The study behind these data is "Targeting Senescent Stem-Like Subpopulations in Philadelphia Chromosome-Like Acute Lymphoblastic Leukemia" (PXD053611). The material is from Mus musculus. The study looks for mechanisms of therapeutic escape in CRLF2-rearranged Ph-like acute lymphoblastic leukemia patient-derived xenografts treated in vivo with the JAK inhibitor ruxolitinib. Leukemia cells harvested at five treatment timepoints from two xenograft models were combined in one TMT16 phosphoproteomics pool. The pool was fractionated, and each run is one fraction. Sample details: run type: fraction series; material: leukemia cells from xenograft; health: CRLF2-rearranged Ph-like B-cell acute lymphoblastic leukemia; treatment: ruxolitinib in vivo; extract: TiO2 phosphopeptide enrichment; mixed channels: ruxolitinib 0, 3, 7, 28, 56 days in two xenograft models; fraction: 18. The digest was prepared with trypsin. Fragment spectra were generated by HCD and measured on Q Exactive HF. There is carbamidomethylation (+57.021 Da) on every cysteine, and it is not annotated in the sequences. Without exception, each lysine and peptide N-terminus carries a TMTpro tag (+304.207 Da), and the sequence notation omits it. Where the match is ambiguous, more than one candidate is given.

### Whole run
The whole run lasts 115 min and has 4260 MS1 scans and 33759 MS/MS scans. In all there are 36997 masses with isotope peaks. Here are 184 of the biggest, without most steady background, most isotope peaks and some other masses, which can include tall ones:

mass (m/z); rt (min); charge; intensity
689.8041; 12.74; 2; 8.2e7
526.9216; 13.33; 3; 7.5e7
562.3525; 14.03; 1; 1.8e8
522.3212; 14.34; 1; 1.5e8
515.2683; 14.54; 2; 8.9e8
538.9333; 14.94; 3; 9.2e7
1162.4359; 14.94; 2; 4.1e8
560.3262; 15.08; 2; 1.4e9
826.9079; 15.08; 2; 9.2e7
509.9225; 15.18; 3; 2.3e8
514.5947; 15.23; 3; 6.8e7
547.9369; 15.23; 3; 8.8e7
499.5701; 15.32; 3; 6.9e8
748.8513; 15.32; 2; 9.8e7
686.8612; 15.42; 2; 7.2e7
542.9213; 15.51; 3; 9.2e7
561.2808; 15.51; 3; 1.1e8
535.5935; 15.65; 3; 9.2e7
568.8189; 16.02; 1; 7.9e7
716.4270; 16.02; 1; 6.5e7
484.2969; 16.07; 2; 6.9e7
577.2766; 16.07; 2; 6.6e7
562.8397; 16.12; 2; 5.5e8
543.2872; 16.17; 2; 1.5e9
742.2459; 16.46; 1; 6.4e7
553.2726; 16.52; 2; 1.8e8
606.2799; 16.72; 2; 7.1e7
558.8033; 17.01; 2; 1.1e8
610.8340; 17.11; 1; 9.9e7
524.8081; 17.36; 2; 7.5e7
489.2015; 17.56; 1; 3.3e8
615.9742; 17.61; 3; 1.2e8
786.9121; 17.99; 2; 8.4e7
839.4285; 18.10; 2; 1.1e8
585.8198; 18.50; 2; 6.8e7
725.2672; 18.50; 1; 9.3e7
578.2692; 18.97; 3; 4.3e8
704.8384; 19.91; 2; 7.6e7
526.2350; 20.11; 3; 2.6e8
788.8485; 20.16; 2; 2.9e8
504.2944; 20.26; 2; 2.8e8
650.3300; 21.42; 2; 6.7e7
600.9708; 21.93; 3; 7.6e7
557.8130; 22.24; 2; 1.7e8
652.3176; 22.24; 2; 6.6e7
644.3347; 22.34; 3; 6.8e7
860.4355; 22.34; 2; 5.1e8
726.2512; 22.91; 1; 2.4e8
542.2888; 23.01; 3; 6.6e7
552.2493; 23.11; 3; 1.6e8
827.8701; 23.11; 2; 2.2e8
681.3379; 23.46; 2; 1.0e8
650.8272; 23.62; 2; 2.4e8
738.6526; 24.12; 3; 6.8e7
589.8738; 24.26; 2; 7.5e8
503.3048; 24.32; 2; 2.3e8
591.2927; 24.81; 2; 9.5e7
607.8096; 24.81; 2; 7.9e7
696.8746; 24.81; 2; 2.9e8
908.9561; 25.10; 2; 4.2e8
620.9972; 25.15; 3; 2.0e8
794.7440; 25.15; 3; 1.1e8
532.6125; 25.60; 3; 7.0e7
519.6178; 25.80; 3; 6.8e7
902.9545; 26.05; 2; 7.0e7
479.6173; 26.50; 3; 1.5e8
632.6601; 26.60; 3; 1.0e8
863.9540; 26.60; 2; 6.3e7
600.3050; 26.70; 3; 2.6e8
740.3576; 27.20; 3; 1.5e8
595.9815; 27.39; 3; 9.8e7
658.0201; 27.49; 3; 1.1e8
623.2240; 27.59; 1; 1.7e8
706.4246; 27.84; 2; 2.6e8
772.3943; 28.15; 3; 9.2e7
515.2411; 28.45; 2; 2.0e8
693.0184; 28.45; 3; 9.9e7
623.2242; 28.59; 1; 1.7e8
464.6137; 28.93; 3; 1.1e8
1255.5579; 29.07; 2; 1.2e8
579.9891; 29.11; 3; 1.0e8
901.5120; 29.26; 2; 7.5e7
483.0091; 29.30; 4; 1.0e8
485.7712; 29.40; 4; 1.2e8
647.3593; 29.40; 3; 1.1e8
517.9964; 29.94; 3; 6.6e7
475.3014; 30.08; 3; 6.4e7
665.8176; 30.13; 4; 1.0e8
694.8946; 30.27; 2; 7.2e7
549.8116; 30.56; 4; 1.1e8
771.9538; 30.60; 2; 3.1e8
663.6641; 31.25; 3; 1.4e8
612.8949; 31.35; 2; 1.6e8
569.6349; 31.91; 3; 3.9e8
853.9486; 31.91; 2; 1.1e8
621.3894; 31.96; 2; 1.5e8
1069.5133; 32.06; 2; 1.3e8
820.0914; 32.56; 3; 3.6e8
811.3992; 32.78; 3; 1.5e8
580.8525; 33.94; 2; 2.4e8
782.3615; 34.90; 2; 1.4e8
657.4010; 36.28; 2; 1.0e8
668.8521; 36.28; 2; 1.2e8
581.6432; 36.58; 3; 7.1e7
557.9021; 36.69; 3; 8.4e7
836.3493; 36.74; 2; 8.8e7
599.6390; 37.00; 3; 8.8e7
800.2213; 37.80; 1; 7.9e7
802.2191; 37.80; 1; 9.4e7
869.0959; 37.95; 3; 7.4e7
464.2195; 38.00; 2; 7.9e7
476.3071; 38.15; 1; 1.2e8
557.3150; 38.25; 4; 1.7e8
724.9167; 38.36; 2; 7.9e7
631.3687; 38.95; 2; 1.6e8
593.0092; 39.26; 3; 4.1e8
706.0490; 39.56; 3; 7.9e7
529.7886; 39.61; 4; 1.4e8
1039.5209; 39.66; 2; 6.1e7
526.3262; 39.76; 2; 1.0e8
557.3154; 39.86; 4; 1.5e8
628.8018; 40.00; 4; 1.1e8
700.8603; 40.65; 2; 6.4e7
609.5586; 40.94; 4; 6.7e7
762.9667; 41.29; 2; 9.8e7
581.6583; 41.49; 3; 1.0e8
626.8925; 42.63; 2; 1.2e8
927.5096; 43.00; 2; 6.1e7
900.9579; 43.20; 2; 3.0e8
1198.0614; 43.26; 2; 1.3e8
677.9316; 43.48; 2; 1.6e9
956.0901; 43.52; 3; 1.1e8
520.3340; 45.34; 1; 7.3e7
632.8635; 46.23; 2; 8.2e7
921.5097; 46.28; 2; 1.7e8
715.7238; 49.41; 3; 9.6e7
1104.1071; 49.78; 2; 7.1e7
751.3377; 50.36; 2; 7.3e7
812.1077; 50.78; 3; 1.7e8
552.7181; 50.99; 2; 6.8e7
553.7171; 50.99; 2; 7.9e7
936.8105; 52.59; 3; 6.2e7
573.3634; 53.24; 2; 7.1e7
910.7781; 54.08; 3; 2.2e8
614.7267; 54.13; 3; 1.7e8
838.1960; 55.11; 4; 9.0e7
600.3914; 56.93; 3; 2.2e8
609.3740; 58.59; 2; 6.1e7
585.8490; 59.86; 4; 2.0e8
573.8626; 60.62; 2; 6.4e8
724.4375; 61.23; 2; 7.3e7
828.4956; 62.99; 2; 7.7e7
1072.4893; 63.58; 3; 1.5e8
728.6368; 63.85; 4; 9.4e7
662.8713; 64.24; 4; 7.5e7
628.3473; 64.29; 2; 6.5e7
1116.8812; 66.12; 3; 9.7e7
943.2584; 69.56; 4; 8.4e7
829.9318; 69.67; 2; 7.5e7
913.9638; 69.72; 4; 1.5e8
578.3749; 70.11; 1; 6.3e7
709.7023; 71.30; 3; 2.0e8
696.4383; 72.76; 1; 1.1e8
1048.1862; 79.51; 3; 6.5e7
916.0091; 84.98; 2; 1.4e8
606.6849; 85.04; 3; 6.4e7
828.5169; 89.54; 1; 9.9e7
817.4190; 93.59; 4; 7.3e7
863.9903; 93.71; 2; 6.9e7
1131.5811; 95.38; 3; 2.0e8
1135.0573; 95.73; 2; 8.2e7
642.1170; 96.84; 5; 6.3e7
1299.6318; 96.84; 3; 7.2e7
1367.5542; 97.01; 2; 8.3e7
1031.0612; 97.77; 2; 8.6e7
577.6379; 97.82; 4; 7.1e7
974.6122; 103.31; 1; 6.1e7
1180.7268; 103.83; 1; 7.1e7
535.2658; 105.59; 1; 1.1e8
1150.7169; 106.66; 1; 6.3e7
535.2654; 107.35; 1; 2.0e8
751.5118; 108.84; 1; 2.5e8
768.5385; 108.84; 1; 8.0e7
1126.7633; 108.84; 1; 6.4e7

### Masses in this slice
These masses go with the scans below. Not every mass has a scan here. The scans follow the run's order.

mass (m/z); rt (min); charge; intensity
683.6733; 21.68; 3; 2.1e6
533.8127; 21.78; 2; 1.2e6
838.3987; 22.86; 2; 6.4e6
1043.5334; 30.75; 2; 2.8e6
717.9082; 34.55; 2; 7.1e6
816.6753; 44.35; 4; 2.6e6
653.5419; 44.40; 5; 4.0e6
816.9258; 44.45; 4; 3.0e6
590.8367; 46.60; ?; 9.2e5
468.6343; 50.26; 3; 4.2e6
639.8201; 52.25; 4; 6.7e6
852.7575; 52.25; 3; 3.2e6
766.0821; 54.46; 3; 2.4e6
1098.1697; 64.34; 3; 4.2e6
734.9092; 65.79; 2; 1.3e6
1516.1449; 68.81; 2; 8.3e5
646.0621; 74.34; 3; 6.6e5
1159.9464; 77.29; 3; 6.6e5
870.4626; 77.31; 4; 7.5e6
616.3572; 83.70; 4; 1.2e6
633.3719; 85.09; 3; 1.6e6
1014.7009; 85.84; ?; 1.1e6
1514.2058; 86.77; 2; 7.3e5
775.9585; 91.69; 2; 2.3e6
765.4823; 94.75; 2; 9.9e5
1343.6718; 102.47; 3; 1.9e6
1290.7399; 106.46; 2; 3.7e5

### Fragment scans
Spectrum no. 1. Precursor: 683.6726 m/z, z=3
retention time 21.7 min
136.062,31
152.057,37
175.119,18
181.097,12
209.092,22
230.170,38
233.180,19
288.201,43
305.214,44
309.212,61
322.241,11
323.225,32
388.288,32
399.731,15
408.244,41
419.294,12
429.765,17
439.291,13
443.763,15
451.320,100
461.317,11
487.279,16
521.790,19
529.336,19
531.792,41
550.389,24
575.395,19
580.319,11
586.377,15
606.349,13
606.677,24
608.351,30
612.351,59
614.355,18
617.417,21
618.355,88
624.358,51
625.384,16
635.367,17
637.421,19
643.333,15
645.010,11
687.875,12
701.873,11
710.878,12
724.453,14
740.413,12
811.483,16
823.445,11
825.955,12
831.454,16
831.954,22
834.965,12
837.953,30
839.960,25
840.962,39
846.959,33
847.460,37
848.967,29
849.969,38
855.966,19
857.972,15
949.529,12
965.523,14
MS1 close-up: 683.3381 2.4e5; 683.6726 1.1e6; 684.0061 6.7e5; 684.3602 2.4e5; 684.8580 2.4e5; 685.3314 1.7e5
Candidates, best first:
#1 RRES(+79.97)ASS(+79.97)SSSVK, 70%
#2 RRES(+79.97)ASSS(+79.97)SSVK, 20%
Marked peaks under the best match: tag ion at 305.214, b2^2 at 309.212, b4-H3PO4^2 at 408.244, b5-H3PO4^2 at 443.763, y1 at 451.320, b1 at 461.317, b6-H3PO4^2 at 487.279, y2 at 550.389, b2 at 617.417, y3 at 637.421, y4 at 724.453, y5 at 811.483

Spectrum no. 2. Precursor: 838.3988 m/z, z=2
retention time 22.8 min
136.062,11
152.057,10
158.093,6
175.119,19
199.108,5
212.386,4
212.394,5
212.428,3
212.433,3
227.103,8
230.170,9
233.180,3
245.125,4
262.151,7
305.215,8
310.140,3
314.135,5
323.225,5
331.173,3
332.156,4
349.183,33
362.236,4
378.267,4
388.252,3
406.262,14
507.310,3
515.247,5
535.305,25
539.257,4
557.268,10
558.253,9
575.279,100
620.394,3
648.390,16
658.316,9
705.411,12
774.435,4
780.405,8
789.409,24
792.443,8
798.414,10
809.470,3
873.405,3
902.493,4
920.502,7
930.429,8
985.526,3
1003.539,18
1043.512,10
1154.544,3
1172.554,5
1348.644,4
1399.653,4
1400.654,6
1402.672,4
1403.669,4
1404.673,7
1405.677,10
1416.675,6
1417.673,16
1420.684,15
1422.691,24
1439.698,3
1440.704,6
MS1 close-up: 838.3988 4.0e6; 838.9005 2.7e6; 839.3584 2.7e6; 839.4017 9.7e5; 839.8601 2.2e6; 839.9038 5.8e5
Candidates, best first:
#1 TELGSQT(+79.97)PESSR, 99%
Marked peaks: y1-NH3 at 158.093, y1 at 175.119, int. PE-CO at 199.108, int. PE at 227.103, y2-NH3 at 245.125, y2 at 262.151, tag ion at 305.215, int. PES at 314.135, y3-H2O at 331.173, y3-NH3 at 332.156, y3 at 349.183, a1 at 378.267, b1 at 406.262, a2 at 507.310, b2 at 535.305, y5-H2O at 557.268, y5-NH3 at 558.253, y5 at 575.279, a3 at 620.394, b3 at 648.390, y6-H3PO4 at 658.316, b4 at 705.411, b5-H2O at 774.435, parent-H3PO4^2 at 789.409, b5 at 792.443, y8-H3PO4 at 873.405, b6-H2O at 902.493, b6 at 920.502, y9-H3PO4 at 930.429, b7-H3PO4 at 1003.539, y10-H3PO4 at 1043.512, y11-H3PO4 at 1172.554

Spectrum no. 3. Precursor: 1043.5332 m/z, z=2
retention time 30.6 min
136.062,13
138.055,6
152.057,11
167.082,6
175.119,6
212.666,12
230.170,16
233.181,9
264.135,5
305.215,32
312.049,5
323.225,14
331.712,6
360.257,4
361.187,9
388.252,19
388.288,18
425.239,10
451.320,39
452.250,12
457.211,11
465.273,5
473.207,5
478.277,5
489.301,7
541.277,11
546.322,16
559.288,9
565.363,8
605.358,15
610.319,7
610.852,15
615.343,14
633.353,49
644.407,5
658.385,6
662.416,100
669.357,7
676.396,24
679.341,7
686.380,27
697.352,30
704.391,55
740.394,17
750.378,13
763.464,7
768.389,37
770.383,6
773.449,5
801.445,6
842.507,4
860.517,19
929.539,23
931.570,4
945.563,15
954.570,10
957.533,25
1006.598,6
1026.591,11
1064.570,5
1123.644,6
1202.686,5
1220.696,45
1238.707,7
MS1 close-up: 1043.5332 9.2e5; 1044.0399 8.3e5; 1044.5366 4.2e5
Candidates, best first:
#1 M(+15.99)TGSAPPPS(+79.97)PTPNK, 99%
Marked peaks: tag ion at 305.215, y1 at 451.320, b1 at 452.250, b2-CH4SO at 489.301, b3-CH4SO at 546.322, y2 at 565.363, b3 at 610.319, y9-H3PO4^2 at 610.852, b4-CH4SO at 633.353, y3-H2O at 644.407, y3 at 662.416, a4 at 669.357, b4-H2O at 679.341, b4 at 697.352, b5-CH4SO at 704.391, a5 at 740.394, b5-H2O at 750.378, y4 at 763.464, b5 at 768.389, b6-CH4SO at 801.445, y5-H2O at 842.507, y5 at 860.517, y6-H3PO4 at 929.539, y7-H3PO4 at 1026.591, y8-H3PO4 at 1123.644, y9-H3PO4 at 1220.696

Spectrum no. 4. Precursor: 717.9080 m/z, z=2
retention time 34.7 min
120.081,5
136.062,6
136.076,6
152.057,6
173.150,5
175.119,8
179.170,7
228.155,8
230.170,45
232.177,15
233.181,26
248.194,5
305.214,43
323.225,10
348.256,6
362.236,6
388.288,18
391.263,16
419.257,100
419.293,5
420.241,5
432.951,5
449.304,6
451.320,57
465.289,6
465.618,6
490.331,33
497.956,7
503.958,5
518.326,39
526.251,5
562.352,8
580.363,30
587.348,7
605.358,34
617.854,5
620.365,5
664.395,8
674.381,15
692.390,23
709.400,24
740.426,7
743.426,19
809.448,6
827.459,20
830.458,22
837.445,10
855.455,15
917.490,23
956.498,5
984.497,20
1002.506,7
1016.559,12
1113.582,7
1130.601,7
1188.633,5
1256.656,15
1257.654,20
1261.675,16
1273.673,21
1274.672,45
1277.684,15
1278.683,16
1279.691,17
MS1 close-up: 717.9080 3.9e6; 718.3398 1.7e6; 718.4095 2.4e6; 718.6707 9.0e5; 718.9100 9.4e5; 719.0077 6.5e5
Candidates, best first:
#1 NVSSYEK, 99%
Marked peaks: immonium Y at 136.076, tag ion at 305.214, a1 at 391.263, b1 at 419.257, y1 at 451.320, a2 at 490.331, b2 at 518.326, y2-H2O at 562.352, y2 at 580.363, b3-H2O at 587.348, b3 at 605.358, a4 at 664.395, b4-H2O at 674.381, b4 at 692.390, parent-NH3^2 at 709.400, y3 at 743.426, a5 at 827.459, y4 at 830.458, b5-H2O at 837.445, b5 at 855.455, y5 at 917.490, a6 at 956.498, b6 at 984.497, y6 at 1016.559

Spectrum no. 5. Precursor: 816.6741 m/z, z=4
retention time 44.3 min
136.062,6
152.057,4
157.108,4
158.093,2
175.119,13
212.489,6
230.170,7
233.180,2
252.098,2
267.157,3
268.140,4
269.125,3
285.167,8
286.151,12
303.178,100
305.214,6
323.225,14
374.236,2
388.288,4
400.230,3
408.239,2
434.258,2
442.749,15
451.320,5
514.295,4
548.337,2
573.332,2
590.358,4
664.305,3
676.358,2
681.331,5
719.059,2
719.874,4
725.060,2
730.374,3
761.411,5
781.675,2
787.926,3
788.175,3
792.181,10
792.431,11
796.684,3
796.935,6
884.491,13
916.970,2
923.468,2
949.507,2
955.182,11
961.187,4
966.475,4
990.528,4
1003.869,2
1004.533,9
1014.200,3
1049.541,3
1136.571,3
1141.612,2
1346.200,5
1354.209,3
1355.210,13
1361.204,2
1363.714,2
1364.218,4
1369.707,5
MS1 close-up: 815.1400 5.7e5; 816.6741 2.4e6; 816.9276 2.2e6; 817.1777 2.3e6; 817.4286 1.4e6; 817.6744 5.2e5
Candidates, best first:
#1 ERPQS(+79.97)PGKQESPGITPPRTNDQR, 90%
Marked peaks: y1-H2O at 157.108, y1-NH3 at 158.093, y1 at 175.119, y2-H2O at 285.167, y2-NH3 at 286.151, y2 at 303.178, tag ion at 305.214, b4^2 at 408.239, b1 at 434.258, b5-H3PO4^2 at 442.749, b2-NH3 at 573.332, b2 at 590.358, y12^2 at 676.358, int. PPRTND at 681.331, y13^2 at 719.874, y18^3 at 761.411, parent-H3PO4^4 at 792.181, parent-H3PO4^4 iso1 at 792.431, b5-H3PO4 at 884.491, b20^3 at 949.507, y8-NH3 at 966.475, y18^2 at 1141.612

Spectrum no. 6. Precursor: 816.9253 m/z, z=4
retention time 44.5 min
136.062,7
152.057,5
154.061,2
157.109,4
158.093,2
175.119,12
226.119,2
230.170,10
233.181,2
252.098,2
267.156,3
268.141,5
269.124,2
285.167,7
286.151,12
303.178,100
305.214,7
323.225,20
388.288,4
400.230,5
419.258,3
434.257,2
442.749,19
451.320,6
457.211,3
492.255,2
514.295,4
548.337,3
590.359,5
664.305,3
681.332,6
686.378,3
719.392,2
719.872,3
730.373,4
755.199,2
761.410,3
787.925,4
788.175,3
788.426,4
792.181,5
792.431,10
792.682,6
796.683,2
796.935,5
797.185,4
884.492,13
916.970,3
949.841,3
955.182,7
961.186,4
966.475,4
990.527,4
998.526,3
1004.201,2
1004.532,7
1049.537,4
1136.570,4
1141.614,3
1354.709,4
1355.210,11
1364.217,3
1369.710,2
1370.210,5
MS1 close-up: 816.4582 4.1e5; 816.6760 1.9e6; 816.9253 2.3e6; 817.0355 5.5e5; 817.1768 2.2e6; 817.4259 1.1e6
Candidates, best first:
#1 ERPQS(+79.97)PGKQESPGITPPRTNDQR as its M+1 isotope, 90%
Marked peaks: y1-H2O at 157.109, y1-NH3 at 158.093, y1 at 175.119, int. PQ at 226.119, y2-H2O at 285.167, y2-NH3 at 286.151, y2 at 303.178, tag ion at 305.214, b1 at 434.257, b5-H3PO4^2 at 442.749, y8^2 at 492.255, b2 at 590.359, int. PPRTND at 681.332, y13^2 at 719.872, y18^3 at 761.410, parent-H3PO4^4 at 792.181, parent-H3PO4^4 iso1 at 792.431, parent-H3PO4^4 iso2 at 792.682, b5-H3PO4 at 884.492, y8-NH3 at 966.475, y18^2 at 1141.614

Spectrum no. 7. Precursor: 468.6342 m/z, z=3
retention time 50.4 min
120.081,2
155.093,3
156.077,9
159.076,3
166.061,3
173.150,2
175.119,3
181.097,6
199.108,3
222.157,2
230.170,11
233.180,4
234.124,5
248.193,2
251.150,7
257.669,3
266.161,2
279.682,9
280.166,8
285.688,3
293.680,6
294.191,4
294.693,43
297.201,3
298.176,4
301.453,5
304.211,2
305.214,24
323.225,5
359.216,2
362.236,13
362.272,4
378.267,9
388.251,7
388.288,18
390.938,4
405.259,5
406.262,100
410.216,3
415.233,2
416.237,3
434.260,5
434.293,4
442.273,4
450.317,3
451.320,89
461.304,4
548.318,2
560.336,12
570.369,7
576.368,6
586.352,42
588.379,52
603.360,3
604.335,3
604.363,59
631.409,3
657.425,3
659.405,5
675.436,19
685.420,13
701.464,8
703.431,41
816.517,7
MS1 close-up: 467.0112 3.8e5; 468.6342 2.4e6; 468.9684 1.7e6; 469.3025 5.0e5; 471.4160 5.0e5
Candidates, best first:
#1 TPTVIHK, 90%
Marked peaks: int. PT-H2O at 181.097, int. PT at 199.108, int. IH at 251.150, int. PTV-H2O at 280.166, y2^2 at 294.693, int. PTV at 298.176, tag ion at 305.214, a1 at 378.267, b1 at 406.262, y1-NH3 at 434.293, y1 at 451.320, int. PTVIH at 548.318, y2-H2O at 570.369, a3 at 576.368, b3-H2O at 586.352, y2 at 588.379, b3 at 604.363, a4 at 675.436, b4-H2O at 685.420, y3 at 701.464, b4 at 703.431, b5 at 816.517

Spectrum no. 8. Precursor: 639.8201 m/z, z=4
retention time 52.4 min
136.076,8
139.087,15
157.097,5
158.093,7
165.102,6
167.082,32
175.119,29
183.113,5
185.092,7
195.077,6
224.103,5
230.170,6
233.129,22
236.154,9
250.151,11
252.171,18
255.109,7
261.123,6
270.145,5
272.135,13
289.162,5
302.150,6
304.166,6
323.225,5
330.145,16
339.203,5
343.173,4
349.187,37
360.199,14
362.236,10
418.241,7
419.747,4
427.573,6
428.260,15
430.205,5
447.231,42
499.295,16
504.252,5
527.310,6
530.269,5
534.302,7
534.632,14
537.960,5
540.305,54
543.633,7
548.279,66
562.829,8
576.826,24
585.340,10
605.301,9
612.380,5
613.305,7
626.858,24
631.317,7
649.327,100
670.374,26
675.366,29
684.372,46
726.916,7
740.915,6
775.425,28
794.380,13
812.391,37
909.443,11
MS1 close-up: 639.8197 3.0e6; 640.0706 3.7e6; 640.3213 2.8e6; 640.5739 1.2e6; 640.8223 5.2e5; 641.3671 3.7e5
Candidates, best first:
#1 GHLSRPEAQSLS(+79.97)PYTTSANR, 95%
Marked peaks: immonium Y at 136.076, y1-NH3 at 158.093, y1 at 175.119, int. PY-CO at 233.129, b2^2 at 250.151, int. PY at 261.123, y2-NH3 at 272.135, y2 at 289.162, y3-NH3 at 343.173, y3 at 360.199, b1 at 362.236, b5-NH3^2 at 419.747, b9^3 at 427.573, b5^2 at 428.260, y4-NH3 at 430.205, y4 at 447.231, b2 at 499.295, y5-H2O at 530.269, y5 at 548.279, b8^2 at 576.826, b3 at 612.380, y6-H2O at 631.317, y6 at 649.327, b10-H2O^2 at 675.366, b10^2 at 684.372, b11^2 at 740.915, b12-H3PO4^2 at 775.425, y7-H2O at 794.380, y7 at 812.391, y8 at 909.443

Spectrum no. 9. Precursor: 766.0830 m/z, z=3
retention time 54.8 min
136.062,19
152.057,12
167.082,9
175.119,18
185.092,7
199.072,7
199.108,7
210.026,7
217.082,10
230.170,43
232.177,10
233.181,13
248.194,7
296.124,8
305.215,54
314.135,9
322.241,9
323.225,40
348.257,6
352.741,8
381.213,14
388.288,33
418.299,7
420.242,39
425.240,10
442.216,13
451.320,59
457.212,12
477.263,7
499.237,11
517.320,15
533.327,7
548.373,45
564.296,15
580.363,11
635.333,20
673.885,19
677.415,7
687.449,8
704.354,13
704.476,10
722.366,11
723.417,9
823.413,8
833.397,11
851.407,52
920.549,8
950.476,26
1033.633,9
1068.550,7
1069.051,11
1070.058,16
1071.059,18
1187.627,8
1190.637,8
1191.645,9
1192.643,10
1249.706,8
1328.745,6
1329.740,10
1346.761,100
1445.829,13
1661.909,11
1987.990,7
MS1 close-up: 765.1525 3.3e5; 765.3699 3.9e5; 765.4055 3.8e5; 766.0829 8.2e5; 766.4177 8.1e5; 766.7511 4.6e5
Candidates, best first: none found

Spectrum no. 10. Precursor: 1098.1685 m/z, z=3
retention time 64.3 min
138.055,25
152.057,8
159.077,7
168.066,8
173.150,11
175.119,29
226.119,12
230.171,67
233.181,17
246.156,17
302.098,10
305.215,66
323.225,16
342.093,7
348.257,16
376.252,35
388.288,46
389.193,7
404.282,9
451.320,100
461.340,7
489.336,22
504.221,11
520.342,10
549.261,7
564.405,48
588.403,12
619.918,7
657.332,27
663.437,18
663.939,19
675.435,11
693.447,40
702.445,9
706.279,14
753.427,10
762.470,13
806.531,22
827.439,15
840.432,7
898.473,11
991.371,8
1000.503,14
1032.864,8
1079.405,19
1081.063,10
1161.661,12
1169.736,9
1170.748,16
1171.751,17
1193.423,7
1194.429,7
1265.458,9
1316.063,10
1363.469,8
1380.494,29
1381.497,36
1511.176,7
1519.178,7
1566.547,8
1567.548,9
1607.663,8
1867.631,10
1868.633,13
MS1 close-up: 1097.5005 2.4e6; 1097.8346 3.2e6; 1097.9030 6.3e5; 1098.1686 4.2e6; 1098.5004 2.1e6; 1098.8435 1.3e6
Candidates, best first: no peptide assigned

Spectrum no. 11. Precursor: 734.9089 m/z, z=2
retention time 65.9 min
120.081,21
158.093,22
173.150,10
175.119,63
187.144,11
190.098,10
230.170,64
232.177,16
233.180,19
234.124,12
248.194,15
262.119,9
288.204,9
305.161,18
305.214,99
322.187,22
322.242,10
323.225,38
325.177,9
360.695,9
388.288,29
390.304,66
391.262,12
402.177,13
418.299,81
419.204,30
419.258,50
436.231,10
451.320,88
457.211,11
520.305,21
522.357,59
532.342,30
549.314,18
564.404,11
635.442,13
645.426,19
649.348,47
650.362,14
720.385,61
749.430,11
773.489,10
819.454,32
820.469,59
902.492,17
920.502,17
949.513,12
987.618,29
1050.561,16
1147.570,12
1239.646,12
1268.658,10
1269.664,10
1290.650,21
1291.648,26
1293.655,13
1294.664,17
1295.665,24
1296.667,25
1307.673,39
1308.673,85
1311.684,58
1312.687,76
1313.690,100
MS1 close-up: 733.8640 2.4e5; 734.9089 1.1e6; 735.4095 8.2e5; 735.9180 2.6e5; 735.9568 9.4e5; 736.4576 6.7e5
Candidates, best first:
#1 NTEAVTLNFR, 99%
Marked peaks: immonium F at 120.081, y1-NH3 at 158.093, y1 at 175.119, y2-NH3 at 305.161, tag ion at 305.214, y2 at 322.187, a1 at 391.262, y3-NH3 at 419.204, b1 at 419.258, y3 at 436.231, b2 at 520.305, y4 at 549.314, b3 at 649.348, y5 at 650.362, b4 at 720.385, y6 at 749.430, b5 at 819.454, y7 at 820.469, b6-H2O at 902.492, b6 at 920.502, y8 at 949.513, y9 at 1050.561

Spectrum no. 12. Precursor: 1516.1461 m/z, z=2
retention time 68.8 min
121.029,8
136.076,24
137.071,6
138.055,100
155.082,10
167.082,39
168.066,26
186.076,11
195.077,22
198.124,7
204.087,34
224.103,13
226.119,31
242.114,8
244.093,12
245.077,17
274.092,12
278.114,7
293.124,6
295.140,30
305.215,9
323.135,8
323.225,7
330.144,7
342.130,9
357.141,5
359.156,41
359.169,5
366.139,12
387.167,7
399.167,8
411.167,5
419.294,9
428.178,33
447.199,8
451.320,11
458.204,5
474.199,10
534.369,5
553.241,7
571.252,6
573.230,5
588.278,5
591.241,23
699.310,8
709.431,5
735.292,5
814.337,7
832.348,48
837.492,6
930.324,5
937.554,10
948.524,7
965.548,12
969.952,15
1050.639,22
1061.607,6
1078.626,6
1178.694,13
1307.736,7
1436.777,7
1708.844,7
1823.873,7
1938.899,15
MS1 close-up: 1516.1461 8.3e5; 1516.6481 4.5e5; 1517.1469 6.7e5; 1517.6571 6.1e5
Candidates, best first:
#1 RTFQQIQEEEDDDYPGSYS(+79.97)PQD, 95%
Marked peaks: immonium Y at 136.076, int. PGS-H2O at 224.103, int. PGS at 242.114, y2-H2O at 244.093, y2-NH3 at 245.077, tag ion at 305.215, y3-NH3 at 342.130, y3 at 359.156, y4-H3PO4 at 428.178, a2 at 534.369, y5-H3PO4 at 591.241, b3 at 709.431, y7-H3PO4 at 735.292, y8-H3PO4 at 832.348, b4 at 837.492, y8 at 930.324, a5 at 937.554, b5-NH3 at 948.524, b5 at 965.548, b13^2 at 969.952, a6 at 1050.639, b6-NH3 at 1061.607, b6 at 1078.626, b11 at 1708.844, b12 at 1823.873, b13 at 1938.899

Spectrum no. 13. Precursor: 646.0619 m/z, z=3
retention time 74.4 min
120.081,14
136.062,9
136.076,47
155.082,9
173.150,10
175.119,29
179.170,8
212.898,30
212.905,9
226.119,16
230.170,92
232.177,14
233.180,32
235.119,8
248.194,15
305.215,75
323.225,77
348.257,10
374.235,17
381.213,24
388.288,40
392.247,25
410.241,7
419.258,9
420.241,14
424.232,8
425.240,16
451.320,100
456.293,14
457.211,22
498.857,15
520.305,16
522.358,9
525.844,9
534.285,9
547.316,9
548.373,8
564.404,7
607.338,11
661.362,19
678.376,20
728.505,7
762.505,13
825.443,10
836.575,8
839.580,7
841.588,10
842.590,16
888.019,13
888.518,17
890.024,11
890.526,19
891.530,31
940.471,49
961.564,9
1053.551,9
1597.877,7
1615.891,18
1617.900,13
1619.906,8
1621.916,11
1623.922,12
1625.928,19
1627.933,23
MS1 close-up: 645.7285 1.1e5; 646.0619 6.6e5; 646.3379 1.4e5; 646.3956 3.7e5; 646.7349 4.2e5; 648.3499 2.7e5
Candidates, best first:
#1 SQSAFDLKK, 99%
Marked peaks: immonium F at 120.081, tag ion at 305.215, b1 at 392.247, y1 at 451.320, y3^2 at 498.857, b2 at 520.305, b3 at 607.338, b4 at 678.376, b5 at 825.443, b6 at 940.471, b7 at 1053.551

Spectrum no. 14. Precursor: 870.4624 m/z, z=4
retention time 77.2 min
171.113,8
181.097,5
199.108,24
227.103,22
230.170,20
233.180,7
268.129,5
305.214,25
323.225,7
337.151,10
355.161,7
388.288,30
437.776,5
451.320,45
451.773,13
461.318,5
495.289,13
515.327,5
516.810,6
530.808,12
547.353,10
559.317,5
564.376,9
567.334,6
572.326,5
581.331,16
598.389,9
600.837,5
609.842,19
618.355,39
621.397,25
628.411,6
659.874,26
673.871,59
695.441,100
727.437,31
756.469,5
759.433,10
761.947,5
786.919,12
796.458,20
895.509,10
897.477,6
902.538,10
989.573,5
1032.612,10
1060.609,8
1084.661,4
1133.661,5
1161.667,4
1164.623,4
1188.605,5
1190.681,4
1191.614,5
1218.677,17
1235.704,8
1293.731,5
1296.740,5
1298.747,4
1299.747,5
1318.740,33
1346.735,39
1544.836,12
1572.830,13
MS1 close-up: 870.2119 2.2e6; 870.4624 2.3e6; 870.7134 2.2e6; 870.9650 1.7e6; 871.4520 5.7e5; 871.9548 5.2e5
Candidates, best first:
#1 RALQESATGQPEPTSS(+79.97)PDNKPFK as its M+1 isotope, 90%
Marked peaks: int. PT-CO at 171.113, int. PT-H2O at 181.097, int. PT at 199.108, int. PE at 227.103, tag ion at 305.214, b3^2 at 323.225, int. QPE-H2O at 337.151, int. QPE at 355.161, y1 at 451.320, b5^2 at 451.773, b1 at 461.318, b6^2 at 495.289, b2-NH3 at 515.327, b7^2 at 530.808, int. NK at 547.353, y4^2 at 564.376, b8-H2O^2 at 572.326, b8^2 at 581.331, y2 at 598.389, b9-H2O^2 at 600.837, b9^2 at 609.842, y5^2 at 621.397, b3-NH3 at 628.411, b10^2 at 673.871, y3 at 695.441, y7^2 at 727.437, b4-NH3 at 756.469, int. PDNK at 759.433, y8-H3PO4^2 at 761.947, b12^2 at 786.919, b5 at 902.538, b6 at 989.573, a7 at 1032.612, b7 at 1060.609, a9 at 1190.681, b9 at 1218.677, a10 at 1318.740, b10 at 1346.735, a12 at 1544.836, b12 at 1572.830

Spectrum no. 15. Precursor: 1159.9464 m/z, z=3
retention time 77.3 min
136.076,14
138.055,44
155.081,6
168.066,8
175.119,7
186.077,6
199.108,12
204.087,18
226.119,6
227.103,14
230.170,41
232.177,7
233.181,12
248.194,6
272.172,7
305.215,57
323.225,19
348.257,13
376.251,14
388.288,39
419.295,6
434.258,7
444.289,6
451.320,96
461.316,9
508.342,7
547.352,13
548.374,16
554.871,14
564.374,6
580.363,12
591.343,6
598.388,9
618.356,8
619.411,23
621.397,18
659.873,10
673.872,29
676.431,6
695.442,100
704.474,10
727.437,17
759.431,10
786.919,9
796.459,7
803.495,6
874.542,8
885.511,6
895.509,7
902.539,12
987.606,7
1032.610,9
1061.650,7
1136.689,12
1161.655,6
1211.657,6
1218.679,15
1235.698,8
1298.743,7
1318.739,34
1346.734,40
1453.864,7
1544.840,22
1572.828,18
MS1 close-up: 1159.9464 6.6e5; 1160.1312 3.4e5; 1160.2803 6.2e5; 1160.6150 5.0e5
Candidates, best first:
#1 RALQESATGQPEPTSS(+79.97)PDNKPFK, 75%
#2 RALQESATGQPEPTS(+79.97)SPDNKPFK, 15%
#3 RALQESATGQPEPT(+79.97)SSPDNKPFK, 10%
Marked peaks under the best match: tag ion at 305.215, b3^2 at 323.225, y1 at 451.320, b1 at 461.316, y4^2 at 564.374, y2 at 598.388, y5^2 at 621.397, b10^2 at 673.872, y3 at 695.442, y7^2 at 727.437, int. PDNK at 759.431, b12^2 at 786.919, a5 at 874.542, b5-NH3 at 885.511, b5 at 902.539, b8 at 1161.655, b9 at 1218.679, a10 at 1318.739, b10 at 1346.734, y7 at 1453.864, a12 at 1544.840, b12 at 1572.828

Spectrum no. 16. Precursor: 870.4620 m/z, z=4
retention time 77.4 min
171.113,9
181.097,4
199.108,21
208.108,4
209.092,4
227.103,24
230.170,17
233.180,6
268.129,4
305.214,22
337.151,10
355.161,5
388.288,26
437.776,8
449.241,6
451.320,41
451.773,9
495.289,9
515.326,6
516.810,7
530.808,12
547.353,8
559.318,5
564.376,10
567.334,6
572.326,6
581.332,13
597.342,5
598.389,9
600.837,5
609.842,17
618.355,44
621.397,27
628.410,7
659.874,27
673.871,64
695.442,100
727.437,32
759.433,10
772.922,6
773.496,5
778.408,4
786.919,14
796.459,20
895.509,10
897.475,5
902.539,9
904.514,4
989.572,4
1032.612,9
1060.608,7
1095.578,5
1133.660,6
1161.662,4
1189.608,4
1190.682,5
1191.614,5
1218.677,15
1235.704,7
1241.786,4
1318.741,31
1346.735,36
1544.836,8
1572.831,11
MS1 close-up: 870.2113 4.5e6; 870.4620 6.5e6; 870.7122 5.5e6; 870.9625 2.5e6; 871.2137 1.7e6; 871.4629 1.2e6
Candidates, best first:
#1 RALQESATGQPEPTSS(+79.97)PDNKPFK as its M+1 isotope, 70%
#2 RALQESATGQPEPTS(+79.97)SPDNKPFK as its M+1 isotope, 20%
#3 RALQESATGQPEPT(+79.97)SSPDNKPFK as its M+1 isotope, 10%
Marked peaks under the best match: int. PT-CO at 171.113, int. PT-H2O at 181.097, int. PT at 199.108, int. PE-H2O at 209.092, int. PE at 227.103, tag ion at 305.214, int. QPE-H2O at 337.151, int. QPE at 355.161, y1 at 451.320, b5^2 at 451.773, b6^2 at 495.289, b2-NH3 at 515.326, b7^2 at 530.808, int. NK at 547.353, y4^2 at 564.376, b8-H2O^2 at 572.326, b8^2 at 581.332, y2 at 598.389, b9-H2O^2 at 600.837, b9^2 at 609.842, y5^2 at 621.397, b3-NH3 at 628.410, b10^2 at 673.871, y3 at 695.442, y7^2 at 727.437, int. PDNK at 759.433, b4 at 773.496, b12-NH3^2 at 778.408, b12^2 at 786.919, b5 at 902.539, y11-H3PO4^2 at 904.514, b6 at 989.572, a7 at 1032.612, b7 at 1060.608, a8 at 1133.660, b8 at 1161.662, a9 at 1190.682, b9 at 1218.677, y5 at 1241.786, a10 at 1318.741, b10 at 1346.735, a12 at 1544.836, b12 at 1572.831

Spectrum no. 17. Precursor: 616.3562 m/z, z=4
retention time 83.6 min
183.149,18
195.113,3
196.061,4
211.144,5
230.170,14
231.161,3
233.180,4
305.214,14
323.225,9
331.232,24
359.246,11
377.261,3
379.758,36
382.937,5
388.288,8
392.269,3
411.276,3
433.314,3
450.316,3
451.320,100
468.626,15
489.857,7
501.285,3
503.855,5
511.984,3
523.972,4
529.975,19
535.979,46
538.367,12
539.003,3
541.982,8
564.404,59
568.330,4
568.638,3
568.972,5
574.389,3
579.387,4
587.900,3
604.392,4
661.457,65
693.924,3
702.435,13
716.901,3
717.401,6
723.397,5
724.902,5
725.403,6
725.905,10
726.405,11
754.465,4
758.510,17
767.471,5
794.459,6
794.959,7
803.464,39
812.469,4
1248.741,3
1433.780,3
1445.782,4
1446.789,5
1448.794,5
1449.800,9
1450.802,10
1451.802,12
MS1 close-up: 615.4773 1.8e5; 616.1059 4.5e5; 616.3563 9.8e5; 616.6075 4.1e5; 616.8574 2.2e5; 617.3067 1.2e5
Candidates, best first:
#1 RKLS(+79.97)VGGDSDPPLK as its M+1 isotope, 85%
#2 none of these, 15%
Marked peaks: int. PL-CO at 183.149, int. PP at 195.113, int. PL at 211.144, b1^2 at 231.161, tag ion at 305.214, y3^2 at 331.232, y4^2 at 379.758, y1 at 451.320, b8^3 at 501.285, b3^2 at 503.855, b4-H3PO4^2 at 538.367, y2 at 564.404, b10^3 at 568.638, b10^3 iso1 at 568.972, b5-H3PO4^2 at 587.900, y3 at 661.457, b8-H3PO4^2 at 702.435, y4 at 758.510, b10-H3PO4^2 at 803.464

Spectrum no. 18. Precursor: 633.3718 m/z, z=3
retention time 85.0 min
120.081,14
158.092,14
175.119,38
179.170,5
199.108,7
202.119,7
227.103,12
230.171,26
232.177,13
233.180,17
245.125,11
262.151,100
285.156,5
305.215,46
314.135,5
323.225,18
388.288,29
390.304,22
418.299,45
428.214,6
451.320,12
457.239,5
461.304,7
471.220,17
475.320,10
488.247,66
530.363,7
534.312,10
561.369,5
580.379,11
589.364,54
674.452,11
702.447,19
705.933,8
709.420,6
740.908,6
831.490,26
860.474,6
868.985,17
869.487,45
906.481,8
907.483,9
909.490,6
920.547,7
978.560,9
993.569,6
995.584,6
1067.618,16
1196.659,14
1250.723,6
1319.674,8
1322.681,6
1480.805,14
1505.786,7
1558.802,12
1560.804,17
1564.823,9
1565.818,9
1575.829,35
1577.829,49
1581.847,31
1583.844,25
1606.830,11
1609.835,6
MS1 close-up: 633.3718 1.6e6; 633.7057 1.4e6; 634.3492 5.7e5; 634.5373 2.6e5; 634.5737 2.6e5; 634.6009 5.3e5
Candidates, best first:
#1 LGNIEFKPESR, 99%
Marked peaks: immonium F at 120.081, y1-NH3 at 158.092, y1 at 175.119, int. PE-CO at 199.108, int. PE at 227.103, y2-NH3 at 245.125, y2 at 262.151, int. GNI at 285.156, tag ion at 305.215, int. PES at 314.135, a1 at 390.304, b1 at 418.299, y4-NH3 at 471.220, b2 at 475.320, y4 at 488.247, int. KP at 530.363, y6^2 at 534.312, a3 at 561.369, int. FK at 580.379, b3 at 589.364, a4 at 674.452, b4 at 702.447, b7^2 at 705.933, int. EFK at 709.420, y10^2 at 740.908, b5 at 831.490, y5 at 920.547, b6 at 978.560, y6 at 1067.618, y7 at 1196.659, y10 at 1480.805

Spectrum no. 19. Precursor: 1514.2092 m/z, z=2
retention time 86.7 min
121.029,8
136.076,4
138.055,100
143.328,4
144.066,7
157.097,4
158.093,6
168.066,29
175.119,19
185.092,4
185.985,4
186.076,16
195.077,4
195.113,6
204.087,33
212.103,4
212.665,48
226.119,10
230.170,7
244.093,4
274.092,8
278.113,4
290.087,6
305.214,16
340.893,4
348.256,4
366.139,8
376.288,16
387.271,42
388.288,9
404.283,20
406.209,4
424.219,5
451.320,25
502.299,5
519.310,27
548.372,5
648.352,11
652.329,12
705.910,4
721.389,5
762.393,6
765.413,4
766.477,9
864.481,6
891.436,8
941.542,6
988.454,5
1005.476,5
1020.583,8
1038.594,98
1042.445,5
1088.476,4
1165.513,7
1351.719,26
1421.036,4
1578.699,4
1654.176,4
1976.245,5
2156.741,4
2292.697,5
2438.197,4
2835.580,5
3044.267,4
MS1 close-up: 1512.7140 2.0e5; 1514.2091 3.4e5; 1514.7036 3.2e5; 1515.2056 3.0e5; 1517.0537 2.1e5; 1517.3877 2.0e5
Candidates, best first:
#1 VDENENCSSLGS(+79.97)PSEPPQTLDLVR, 70%
#2 VDENENCSS(+79.97)LGSPSEPPQTLDLVR, 15%
#3 VDENENCS(+79.97)SLGSPSEPPQTLDLVR, 10%
Marked peaks under the best match: y1-NH3 at 158.093, y1 at 175.119, tag ion at 305.214, a1 at 376.288, y3 at 387.271, b1 at 404.283, int. PPQT at 424.219, y4 at 502.299, b2 at 519.310, b3 at 648.352, int. PPQTLD at 652.329, b4 at 762.393, b5 at 891.436, y8 at 941.542, b6-NH3 at 988.454, b6 at 1005.476, y9-H2O at 1020.583, y9 at 1038.594, b7 at 1165.513, y12 at 1351.719, b12-H3PO4 at 1578.699

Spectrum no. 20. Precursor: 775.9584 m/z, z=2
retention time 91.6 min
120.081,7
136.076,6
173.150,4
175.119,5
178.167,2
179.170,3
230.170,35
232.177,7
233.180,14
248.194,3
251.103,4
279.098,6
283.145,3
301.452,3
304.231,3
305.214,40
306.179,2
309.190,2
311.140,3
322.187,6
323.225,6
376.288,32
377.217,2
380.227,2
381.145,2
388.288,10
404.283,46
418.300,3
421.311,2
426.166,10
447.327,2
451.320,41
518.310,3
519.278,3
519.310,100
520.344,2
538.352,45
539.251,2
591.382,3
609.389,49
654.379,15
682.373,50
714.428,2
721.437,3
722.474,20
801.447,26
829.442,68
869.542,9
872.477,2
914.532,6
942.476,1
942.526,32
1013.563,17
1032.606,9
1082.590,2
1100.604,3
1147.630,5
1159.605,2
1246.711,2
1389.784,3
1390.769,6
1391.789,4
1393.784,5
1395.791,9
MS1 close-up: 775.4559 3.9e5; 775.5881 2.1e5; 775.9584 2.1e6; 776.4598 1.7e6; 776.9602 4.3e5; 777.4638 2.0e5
Candidates, best first:
#1 VDYFIASK, 99%
Marked peaks: immonium F at 120.081, immonium Y at 136.076, int. DY-CO at 251.103, int. DY at 279.098, int. YF-CO at 283.145, tag ion at 305.214, int. YF at 311.140, a1 at 376.288, b1 at 404.283, int. DYF at 426.166, y1 at 451.320, b2 at 519.310, y2-H2O at 520.344, y2 at 538.352, int. DYFI at 539.251, y3-H2O at 591.382, y3 at 609.389, a3 at 654.379, b3 at 682.373, y4 at 722.474, a4 at 801.447, b4 at 829.442, y5 at 869.542, a5 at 914.532, b5 at 942.526, b6 at 1013.563, y6 at 1032.606, b7-H2O at 1082.590, b7 at 1100.604, y7 at 1147.630

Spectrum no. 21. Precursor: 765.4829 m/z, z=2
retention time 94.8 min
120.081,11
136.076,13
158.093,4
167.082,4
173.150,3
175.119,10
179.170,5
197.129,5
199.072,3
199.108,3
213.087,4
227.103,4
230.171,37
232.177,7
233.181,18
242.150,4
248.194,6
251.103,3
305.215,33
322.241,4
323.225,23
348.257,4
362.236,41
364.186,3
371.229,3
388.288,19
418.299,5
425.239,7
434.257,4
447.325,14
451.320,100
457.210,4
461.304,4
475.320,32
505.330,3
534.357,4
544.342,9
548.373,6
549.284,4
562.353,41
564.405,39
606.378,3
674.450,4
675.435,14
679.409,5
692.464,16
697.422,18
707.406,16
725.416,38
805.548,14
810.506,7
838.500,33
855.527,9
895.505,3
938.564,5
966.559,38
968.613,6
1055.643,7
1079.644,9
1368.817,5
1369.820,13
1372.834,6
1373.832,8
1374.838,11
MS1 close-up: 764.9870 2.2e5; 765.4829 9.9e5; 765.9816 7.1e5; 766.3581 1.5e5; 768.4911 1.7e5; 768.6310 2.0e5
Candidates, best first:
#1 GLSYLQLK, 99%
Marked peaks: immonium Y at 136.076, int. LQ at 242.150, int. SY at 251.103, tag ion at 305.215, b1 at 362.236, int. LSY at 364.186, a2 at 447.325, y1 at 451.320, b2 at 475.320, a3 at 534.357, b3-H2O at 544.342, b3 at 562.353, y2 at 564.405, y3-H2O at 674.450, y3-NH3 at 675.435, y3 at 692.464, a4 at 697.422, b4-H2O at 707.406, b4 at 725.416, y4 at 805.548, a5 at 810.506, b5 at 838.500, a6 at 938.564, b6 at 966.559, y5 at 968.613, y6 at 1055.643, b7 at 1079.644

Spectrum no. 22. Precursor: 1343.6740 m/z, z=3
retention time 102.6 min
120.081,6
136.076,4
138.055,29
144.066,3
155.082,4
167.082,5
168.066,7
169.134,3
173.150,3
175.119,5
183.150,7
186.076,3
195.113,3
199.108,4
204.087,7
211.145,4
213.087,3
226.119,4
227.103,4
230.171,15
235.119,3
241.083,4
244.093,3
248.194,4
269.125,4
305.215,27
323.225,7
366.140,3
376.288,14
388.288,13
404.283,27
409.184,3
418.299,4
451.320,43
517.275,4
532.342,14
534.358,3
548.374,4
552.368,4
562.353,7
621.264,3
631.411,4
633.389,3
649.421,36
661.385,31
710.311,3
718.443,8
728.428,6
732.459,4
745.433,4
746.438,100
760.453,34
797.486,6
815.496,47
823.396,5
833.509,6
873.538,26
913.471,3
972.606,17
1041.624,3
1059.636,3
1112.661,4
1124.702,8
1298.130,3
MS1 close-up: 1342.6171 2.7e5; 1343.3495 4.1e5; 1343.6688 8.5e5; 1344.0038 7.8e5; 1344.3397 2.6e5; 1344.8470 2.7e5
Candidates, best first:
#1 VQEVLVSAEEETEHPGNS(+79.97)ATEALPLVPS(+79.97)PTK as its M+2 isotope, 40%
#2 VQEVLVSAEEETEHPGNSAT(+79.97)EALPLVPS(+79.97)PTK as its M+2 isotope, 25%
#3 VQEVLVSAEEET(+79.97)EHPGNSATEALPLVPS(+79.97)PTK as its M+2 isotope, 20%
#4 VQEVLVS(+79.97)AEEETEHPGNSATEALPLVPS(+79.97)PTK as its M+2 isotope, 5%
Marked peaks under the best match: int. PG at 155.082, int. LP-CO at 183.150, int. PT at 199.108, int. LP at 211.145, int. HP at 235.119, int. PGN at 269.125, tag ion at 305.215, a1 at 376.288, b1 at 404.283, y1 at 451.320, b2 at 532.342, y2-H2O at 534.358, y2 at 552.368, y3-H2O at 631.411, a3 at 633.389, y3 at 649.421, b3 at 661.385, y4-H3PO4 at 718.443, a4 at 732.459, b4 at 760.453, y5-H3PO4 at 815.496, b5 at 873.538, y5 at 913.471, b6 at 972.606, b7-H2O at 1041.624, b7 at 1059.636, b8-H2O at 1112.661, y8-H3PO4 at 1124.702

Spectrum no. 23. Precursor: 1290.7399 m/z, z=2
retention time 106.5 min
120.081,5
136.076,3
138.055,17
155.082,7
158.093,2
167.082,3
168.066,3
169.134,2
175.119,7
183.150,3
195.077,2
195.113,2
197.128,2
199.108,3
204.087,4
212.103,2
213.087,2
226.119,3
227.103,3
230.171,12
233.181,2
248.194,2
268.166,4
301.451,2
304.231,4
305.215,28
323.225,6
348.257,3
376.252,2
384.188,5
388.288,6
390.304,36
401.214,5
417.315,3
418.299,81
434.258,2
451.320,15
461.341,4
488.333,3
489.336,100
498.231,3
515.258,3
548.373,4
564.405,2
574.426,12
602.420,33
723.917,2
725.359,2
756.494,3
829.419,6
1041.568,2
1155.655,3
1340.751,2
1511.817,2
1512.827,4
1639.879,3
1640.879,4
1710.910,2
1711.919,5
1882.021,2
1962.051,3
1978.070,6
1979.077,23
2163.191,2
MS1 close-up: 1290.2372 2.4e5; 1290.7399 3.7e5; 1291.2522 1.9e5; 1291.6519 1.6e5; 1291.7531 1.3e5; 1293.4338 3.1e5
Candidates, best first:
#1 IAIPGLAGAGN(+0.98)SVLLVSNLNPER, 50%
#2 none of these, 50%
Marked peaks: int. PG at 155.082, y1-NH3 at 158.093, y1 at 175.119, int. PE-CO at 199.108, int. NP at 212.103, int. PE at 227.103, int. IPG at 268.166, tag ion at 305.215, y3-NH3 at 384.188, a1 at 390.304, y3 at 401.214, b1 at 418.299, a2 at 461.341, b2 at 489.336, y4-NH3 at 498.231, y4 at 515.258, a3 at 574.426, b3 at 602.420, y6-NH3 at 725.359, b5 at 756.494, y7 at 829.419, y9 at 1041.568, y12 at 1340.751, y16 at 1640.879, y17 at 1711.919, y19 at 1882.021, y20-NH3 at 1962.051, y20 at 1979.077, y22 at 2163.191

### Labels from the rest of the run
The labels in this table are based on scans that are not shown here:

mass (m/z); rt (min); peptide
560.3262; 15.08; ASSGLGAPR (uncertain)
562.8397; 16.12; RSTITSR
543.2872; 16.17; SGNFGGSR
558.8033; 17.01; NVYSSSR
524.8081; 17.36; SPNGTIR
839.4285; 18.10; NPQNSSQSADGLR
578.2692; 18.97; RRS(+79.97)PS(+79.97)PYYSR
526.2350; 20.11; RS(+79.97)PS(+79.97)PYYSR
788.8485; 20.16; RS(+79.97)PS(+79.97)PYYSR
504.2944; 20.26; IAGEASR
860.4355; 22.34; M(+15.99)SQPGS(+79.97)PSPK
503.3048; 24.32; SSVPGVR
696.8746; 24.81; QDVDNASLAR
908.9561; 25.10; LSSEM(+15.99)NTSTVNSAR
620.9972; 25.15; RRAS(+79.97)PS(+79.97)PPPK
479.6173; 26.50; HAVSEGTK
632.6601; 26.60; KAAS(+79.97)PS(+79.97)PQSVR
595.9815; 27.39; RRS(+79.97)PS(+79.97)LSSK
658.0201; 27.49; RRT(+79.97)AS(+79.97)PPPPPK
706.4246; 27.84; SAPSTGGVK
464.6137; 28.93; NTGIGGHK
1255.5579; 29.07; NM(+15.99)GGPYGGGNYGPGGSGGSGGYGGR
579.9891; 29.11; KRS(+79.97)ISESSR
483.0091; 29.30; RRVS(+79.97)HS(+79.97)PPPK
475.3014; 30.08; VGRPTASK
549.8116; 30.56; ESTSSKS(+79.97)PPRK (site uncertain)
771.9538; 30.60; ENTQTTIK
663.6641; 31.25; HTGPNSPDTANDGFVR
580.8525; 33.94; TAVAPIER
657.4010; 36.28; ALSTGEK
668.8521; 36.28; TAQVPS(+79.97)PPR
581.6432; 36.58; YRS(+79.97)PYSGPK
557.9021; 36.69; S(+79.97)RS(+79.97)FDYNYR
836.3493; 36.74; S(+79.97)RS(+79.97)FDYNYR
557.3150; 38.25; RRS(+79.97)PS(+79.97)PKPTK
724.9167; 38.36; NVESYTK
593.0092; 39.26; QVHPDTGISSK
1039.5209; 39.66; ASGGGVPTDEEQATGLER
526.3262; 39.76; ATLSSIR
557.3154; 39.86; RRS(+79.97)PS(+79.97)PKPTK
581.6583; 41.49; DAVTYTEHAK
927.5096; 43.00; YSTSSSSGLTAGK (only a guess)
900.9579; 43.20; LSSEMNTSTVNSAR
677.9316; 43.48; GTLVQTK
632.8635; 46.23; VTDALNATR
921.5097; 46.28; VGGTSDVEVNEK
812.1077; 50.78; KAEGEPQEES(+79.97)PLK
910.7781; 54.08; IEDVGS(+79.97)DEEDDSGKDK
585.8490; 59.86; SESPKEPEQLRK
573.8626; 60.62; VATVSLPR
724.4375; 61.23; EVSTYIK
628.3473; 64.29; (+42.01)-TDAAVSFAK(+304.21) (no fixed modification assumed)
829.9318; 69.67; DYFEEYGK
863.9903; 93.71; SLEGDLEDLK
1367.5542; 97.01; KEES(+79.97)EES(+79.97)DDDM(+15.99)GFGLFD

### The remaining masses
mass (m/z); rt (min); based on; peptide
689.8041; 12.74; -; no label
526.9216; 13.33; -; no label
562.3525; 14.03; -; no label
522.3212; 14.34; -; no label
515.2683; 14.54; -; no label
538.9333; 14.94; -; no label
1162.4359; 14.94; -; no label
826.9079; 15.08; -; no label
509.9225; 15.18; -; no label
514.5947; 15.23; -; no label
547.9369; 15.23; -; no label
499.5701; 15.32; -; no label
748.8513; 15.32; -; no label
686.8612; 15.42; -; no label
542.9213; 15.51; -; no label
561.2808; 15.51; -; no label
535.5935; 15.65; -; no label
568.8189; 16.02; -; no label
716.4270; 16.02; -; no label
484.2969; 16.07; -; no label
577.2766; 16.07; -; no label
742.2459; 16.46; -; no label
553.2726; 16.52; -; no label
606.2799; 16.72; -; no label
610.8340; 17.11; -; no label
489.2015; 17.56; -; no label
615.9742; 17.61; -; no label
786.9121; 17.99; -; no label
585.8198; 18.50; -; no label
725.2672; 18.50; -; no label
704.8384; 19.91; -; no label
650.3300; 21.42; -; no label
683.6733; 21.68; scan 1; RRES(+79.97)ASS(+79.97)SSSVK (site uncertain)
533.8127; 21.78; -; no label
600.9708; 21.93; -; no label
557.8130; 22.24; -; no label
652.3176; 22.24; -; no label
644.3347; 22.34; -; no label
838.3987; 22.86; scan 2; TELGSQT(+79.97)PESSR
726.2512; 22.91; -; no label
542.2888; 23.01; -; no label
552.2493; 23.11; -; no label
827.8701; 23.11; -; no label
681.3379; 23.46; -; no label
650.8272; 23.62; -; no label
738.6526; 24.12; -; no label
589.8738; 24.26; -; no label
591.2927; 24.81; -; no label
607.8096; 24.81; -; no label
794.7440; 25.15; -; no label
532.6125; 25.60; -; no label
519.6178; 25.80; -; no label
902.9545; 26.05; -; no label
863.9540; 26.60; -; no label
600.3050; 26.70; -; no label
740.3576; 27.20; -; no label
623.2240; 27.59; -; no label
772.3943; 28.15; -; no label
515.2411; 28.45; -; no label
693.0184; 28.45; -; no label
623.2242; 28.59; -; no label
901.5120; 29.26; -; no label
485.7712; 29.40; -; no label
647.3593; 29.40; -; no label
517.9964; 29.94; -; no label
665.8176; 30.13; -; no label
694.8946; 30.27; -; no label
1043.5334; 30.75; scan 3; M(+15.99)TGSAPPPS(+79.97)PTPNK
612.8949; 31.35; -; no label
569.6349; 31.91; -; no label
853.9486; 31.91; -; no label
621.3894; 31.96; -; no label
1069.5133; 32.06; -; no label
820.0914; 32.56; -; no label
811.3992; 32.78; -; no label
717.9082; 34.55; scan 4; NVSSYEK
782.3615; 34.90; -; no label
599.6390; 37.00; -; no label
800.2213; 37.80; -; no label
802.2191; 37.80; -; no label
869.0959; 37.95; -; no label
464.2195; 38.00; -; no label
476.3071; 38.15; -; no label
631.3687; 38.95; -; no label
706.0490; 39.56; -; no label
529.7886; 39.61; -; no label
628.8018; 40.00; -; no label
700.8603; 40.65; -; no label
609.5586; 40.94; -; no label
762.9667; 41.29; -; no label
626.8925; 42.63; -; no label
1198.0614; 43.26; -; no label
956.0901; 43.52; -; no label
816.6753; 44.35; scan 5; ERPQS(+79.97)PGKQESPGITPPRTNDQR
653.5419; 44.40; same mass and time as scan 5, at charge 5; ERPQS(+79.97)PGKQESPGITPPRTNDQR
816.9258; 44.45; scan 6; ERPQS(+79.97)PGKQESPGITPPRTNDQR as its M+1 isotope
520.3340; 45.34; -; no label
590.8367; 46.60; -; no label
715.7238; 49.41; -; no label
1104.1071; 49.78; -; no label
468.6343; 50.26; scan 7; TPTVIHK
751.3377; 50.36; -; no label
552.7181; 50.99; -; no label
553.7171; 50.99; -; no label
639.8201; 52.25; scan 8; GHLSRPEAQSLS(+79.97)PYTTSANR
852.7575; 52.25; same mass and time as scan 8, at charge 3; GHLSRPEAQSLS(+79.97)PYTTSANR
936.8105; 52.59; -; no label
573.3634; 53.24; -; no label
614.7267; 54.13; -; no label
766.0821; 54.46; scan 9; no label
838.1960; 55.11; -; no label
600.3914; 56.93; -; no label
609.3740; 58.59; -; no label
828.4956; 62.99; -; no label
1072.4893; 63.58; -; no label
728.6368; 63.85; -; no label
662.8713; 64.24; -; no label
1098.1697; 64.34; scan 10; no label
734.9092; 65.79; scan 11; NTEAVTLNFR
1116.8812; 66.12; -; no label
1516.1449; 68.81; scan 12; RTFQQIQEEEDDDYPGSYS(+79.97)PQD
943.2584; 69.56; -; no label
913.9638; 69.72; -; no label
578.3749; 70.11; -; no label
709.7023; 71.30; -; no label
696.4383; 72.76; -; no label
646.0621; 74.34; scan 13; SQSAFDLKK
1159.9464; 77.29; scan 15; RALQESATGQPEPTSS(+79.97)PDNKPFK (site uncertain)
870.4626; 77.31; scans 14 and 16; RALQESATGQPEPTSS(+79.97)PDNKPFK as its M+1 isotope
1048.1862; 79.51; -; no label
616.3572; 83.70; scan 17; RKLS(+79.97)VGGDSDPPLK as its M+1 isotope
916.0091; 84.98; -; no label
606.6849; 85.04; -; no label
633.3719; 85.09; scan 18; LGNIEFKPESR
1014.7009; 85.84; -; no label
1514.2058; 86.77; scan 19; VDENENCSSLGS(+79.97)PSEPPQTLDLVR (site uncertain)
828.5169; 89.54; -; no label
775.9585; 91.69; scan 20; VDYFIASK
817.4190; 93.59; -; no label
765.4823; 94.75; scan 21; GLSYLQLK
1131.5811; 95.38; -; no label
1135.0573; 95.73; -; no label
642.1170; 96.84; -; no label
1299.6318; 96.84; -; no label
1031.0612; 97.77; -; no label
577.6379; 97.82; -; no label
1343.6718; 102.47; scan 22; VQEVLVSAEEETEHPGNS(+79.97)ATEALPLVPS(+79.97)PTK as its M+2 isotope (site uncertain)
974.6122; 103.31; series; probably a PEG-type polymer or detergent, in a series 44.026 Da apart in neutral mass
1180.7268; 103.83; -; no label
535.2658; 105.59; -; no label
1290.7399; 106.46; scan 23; IAIPGLAGAGN(+0.98)SVLLVSNLNPER (uncertain)
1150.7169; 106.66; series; probably a PEG-type polymer or detergent, in a series 44.026 Da apart in neutral mass
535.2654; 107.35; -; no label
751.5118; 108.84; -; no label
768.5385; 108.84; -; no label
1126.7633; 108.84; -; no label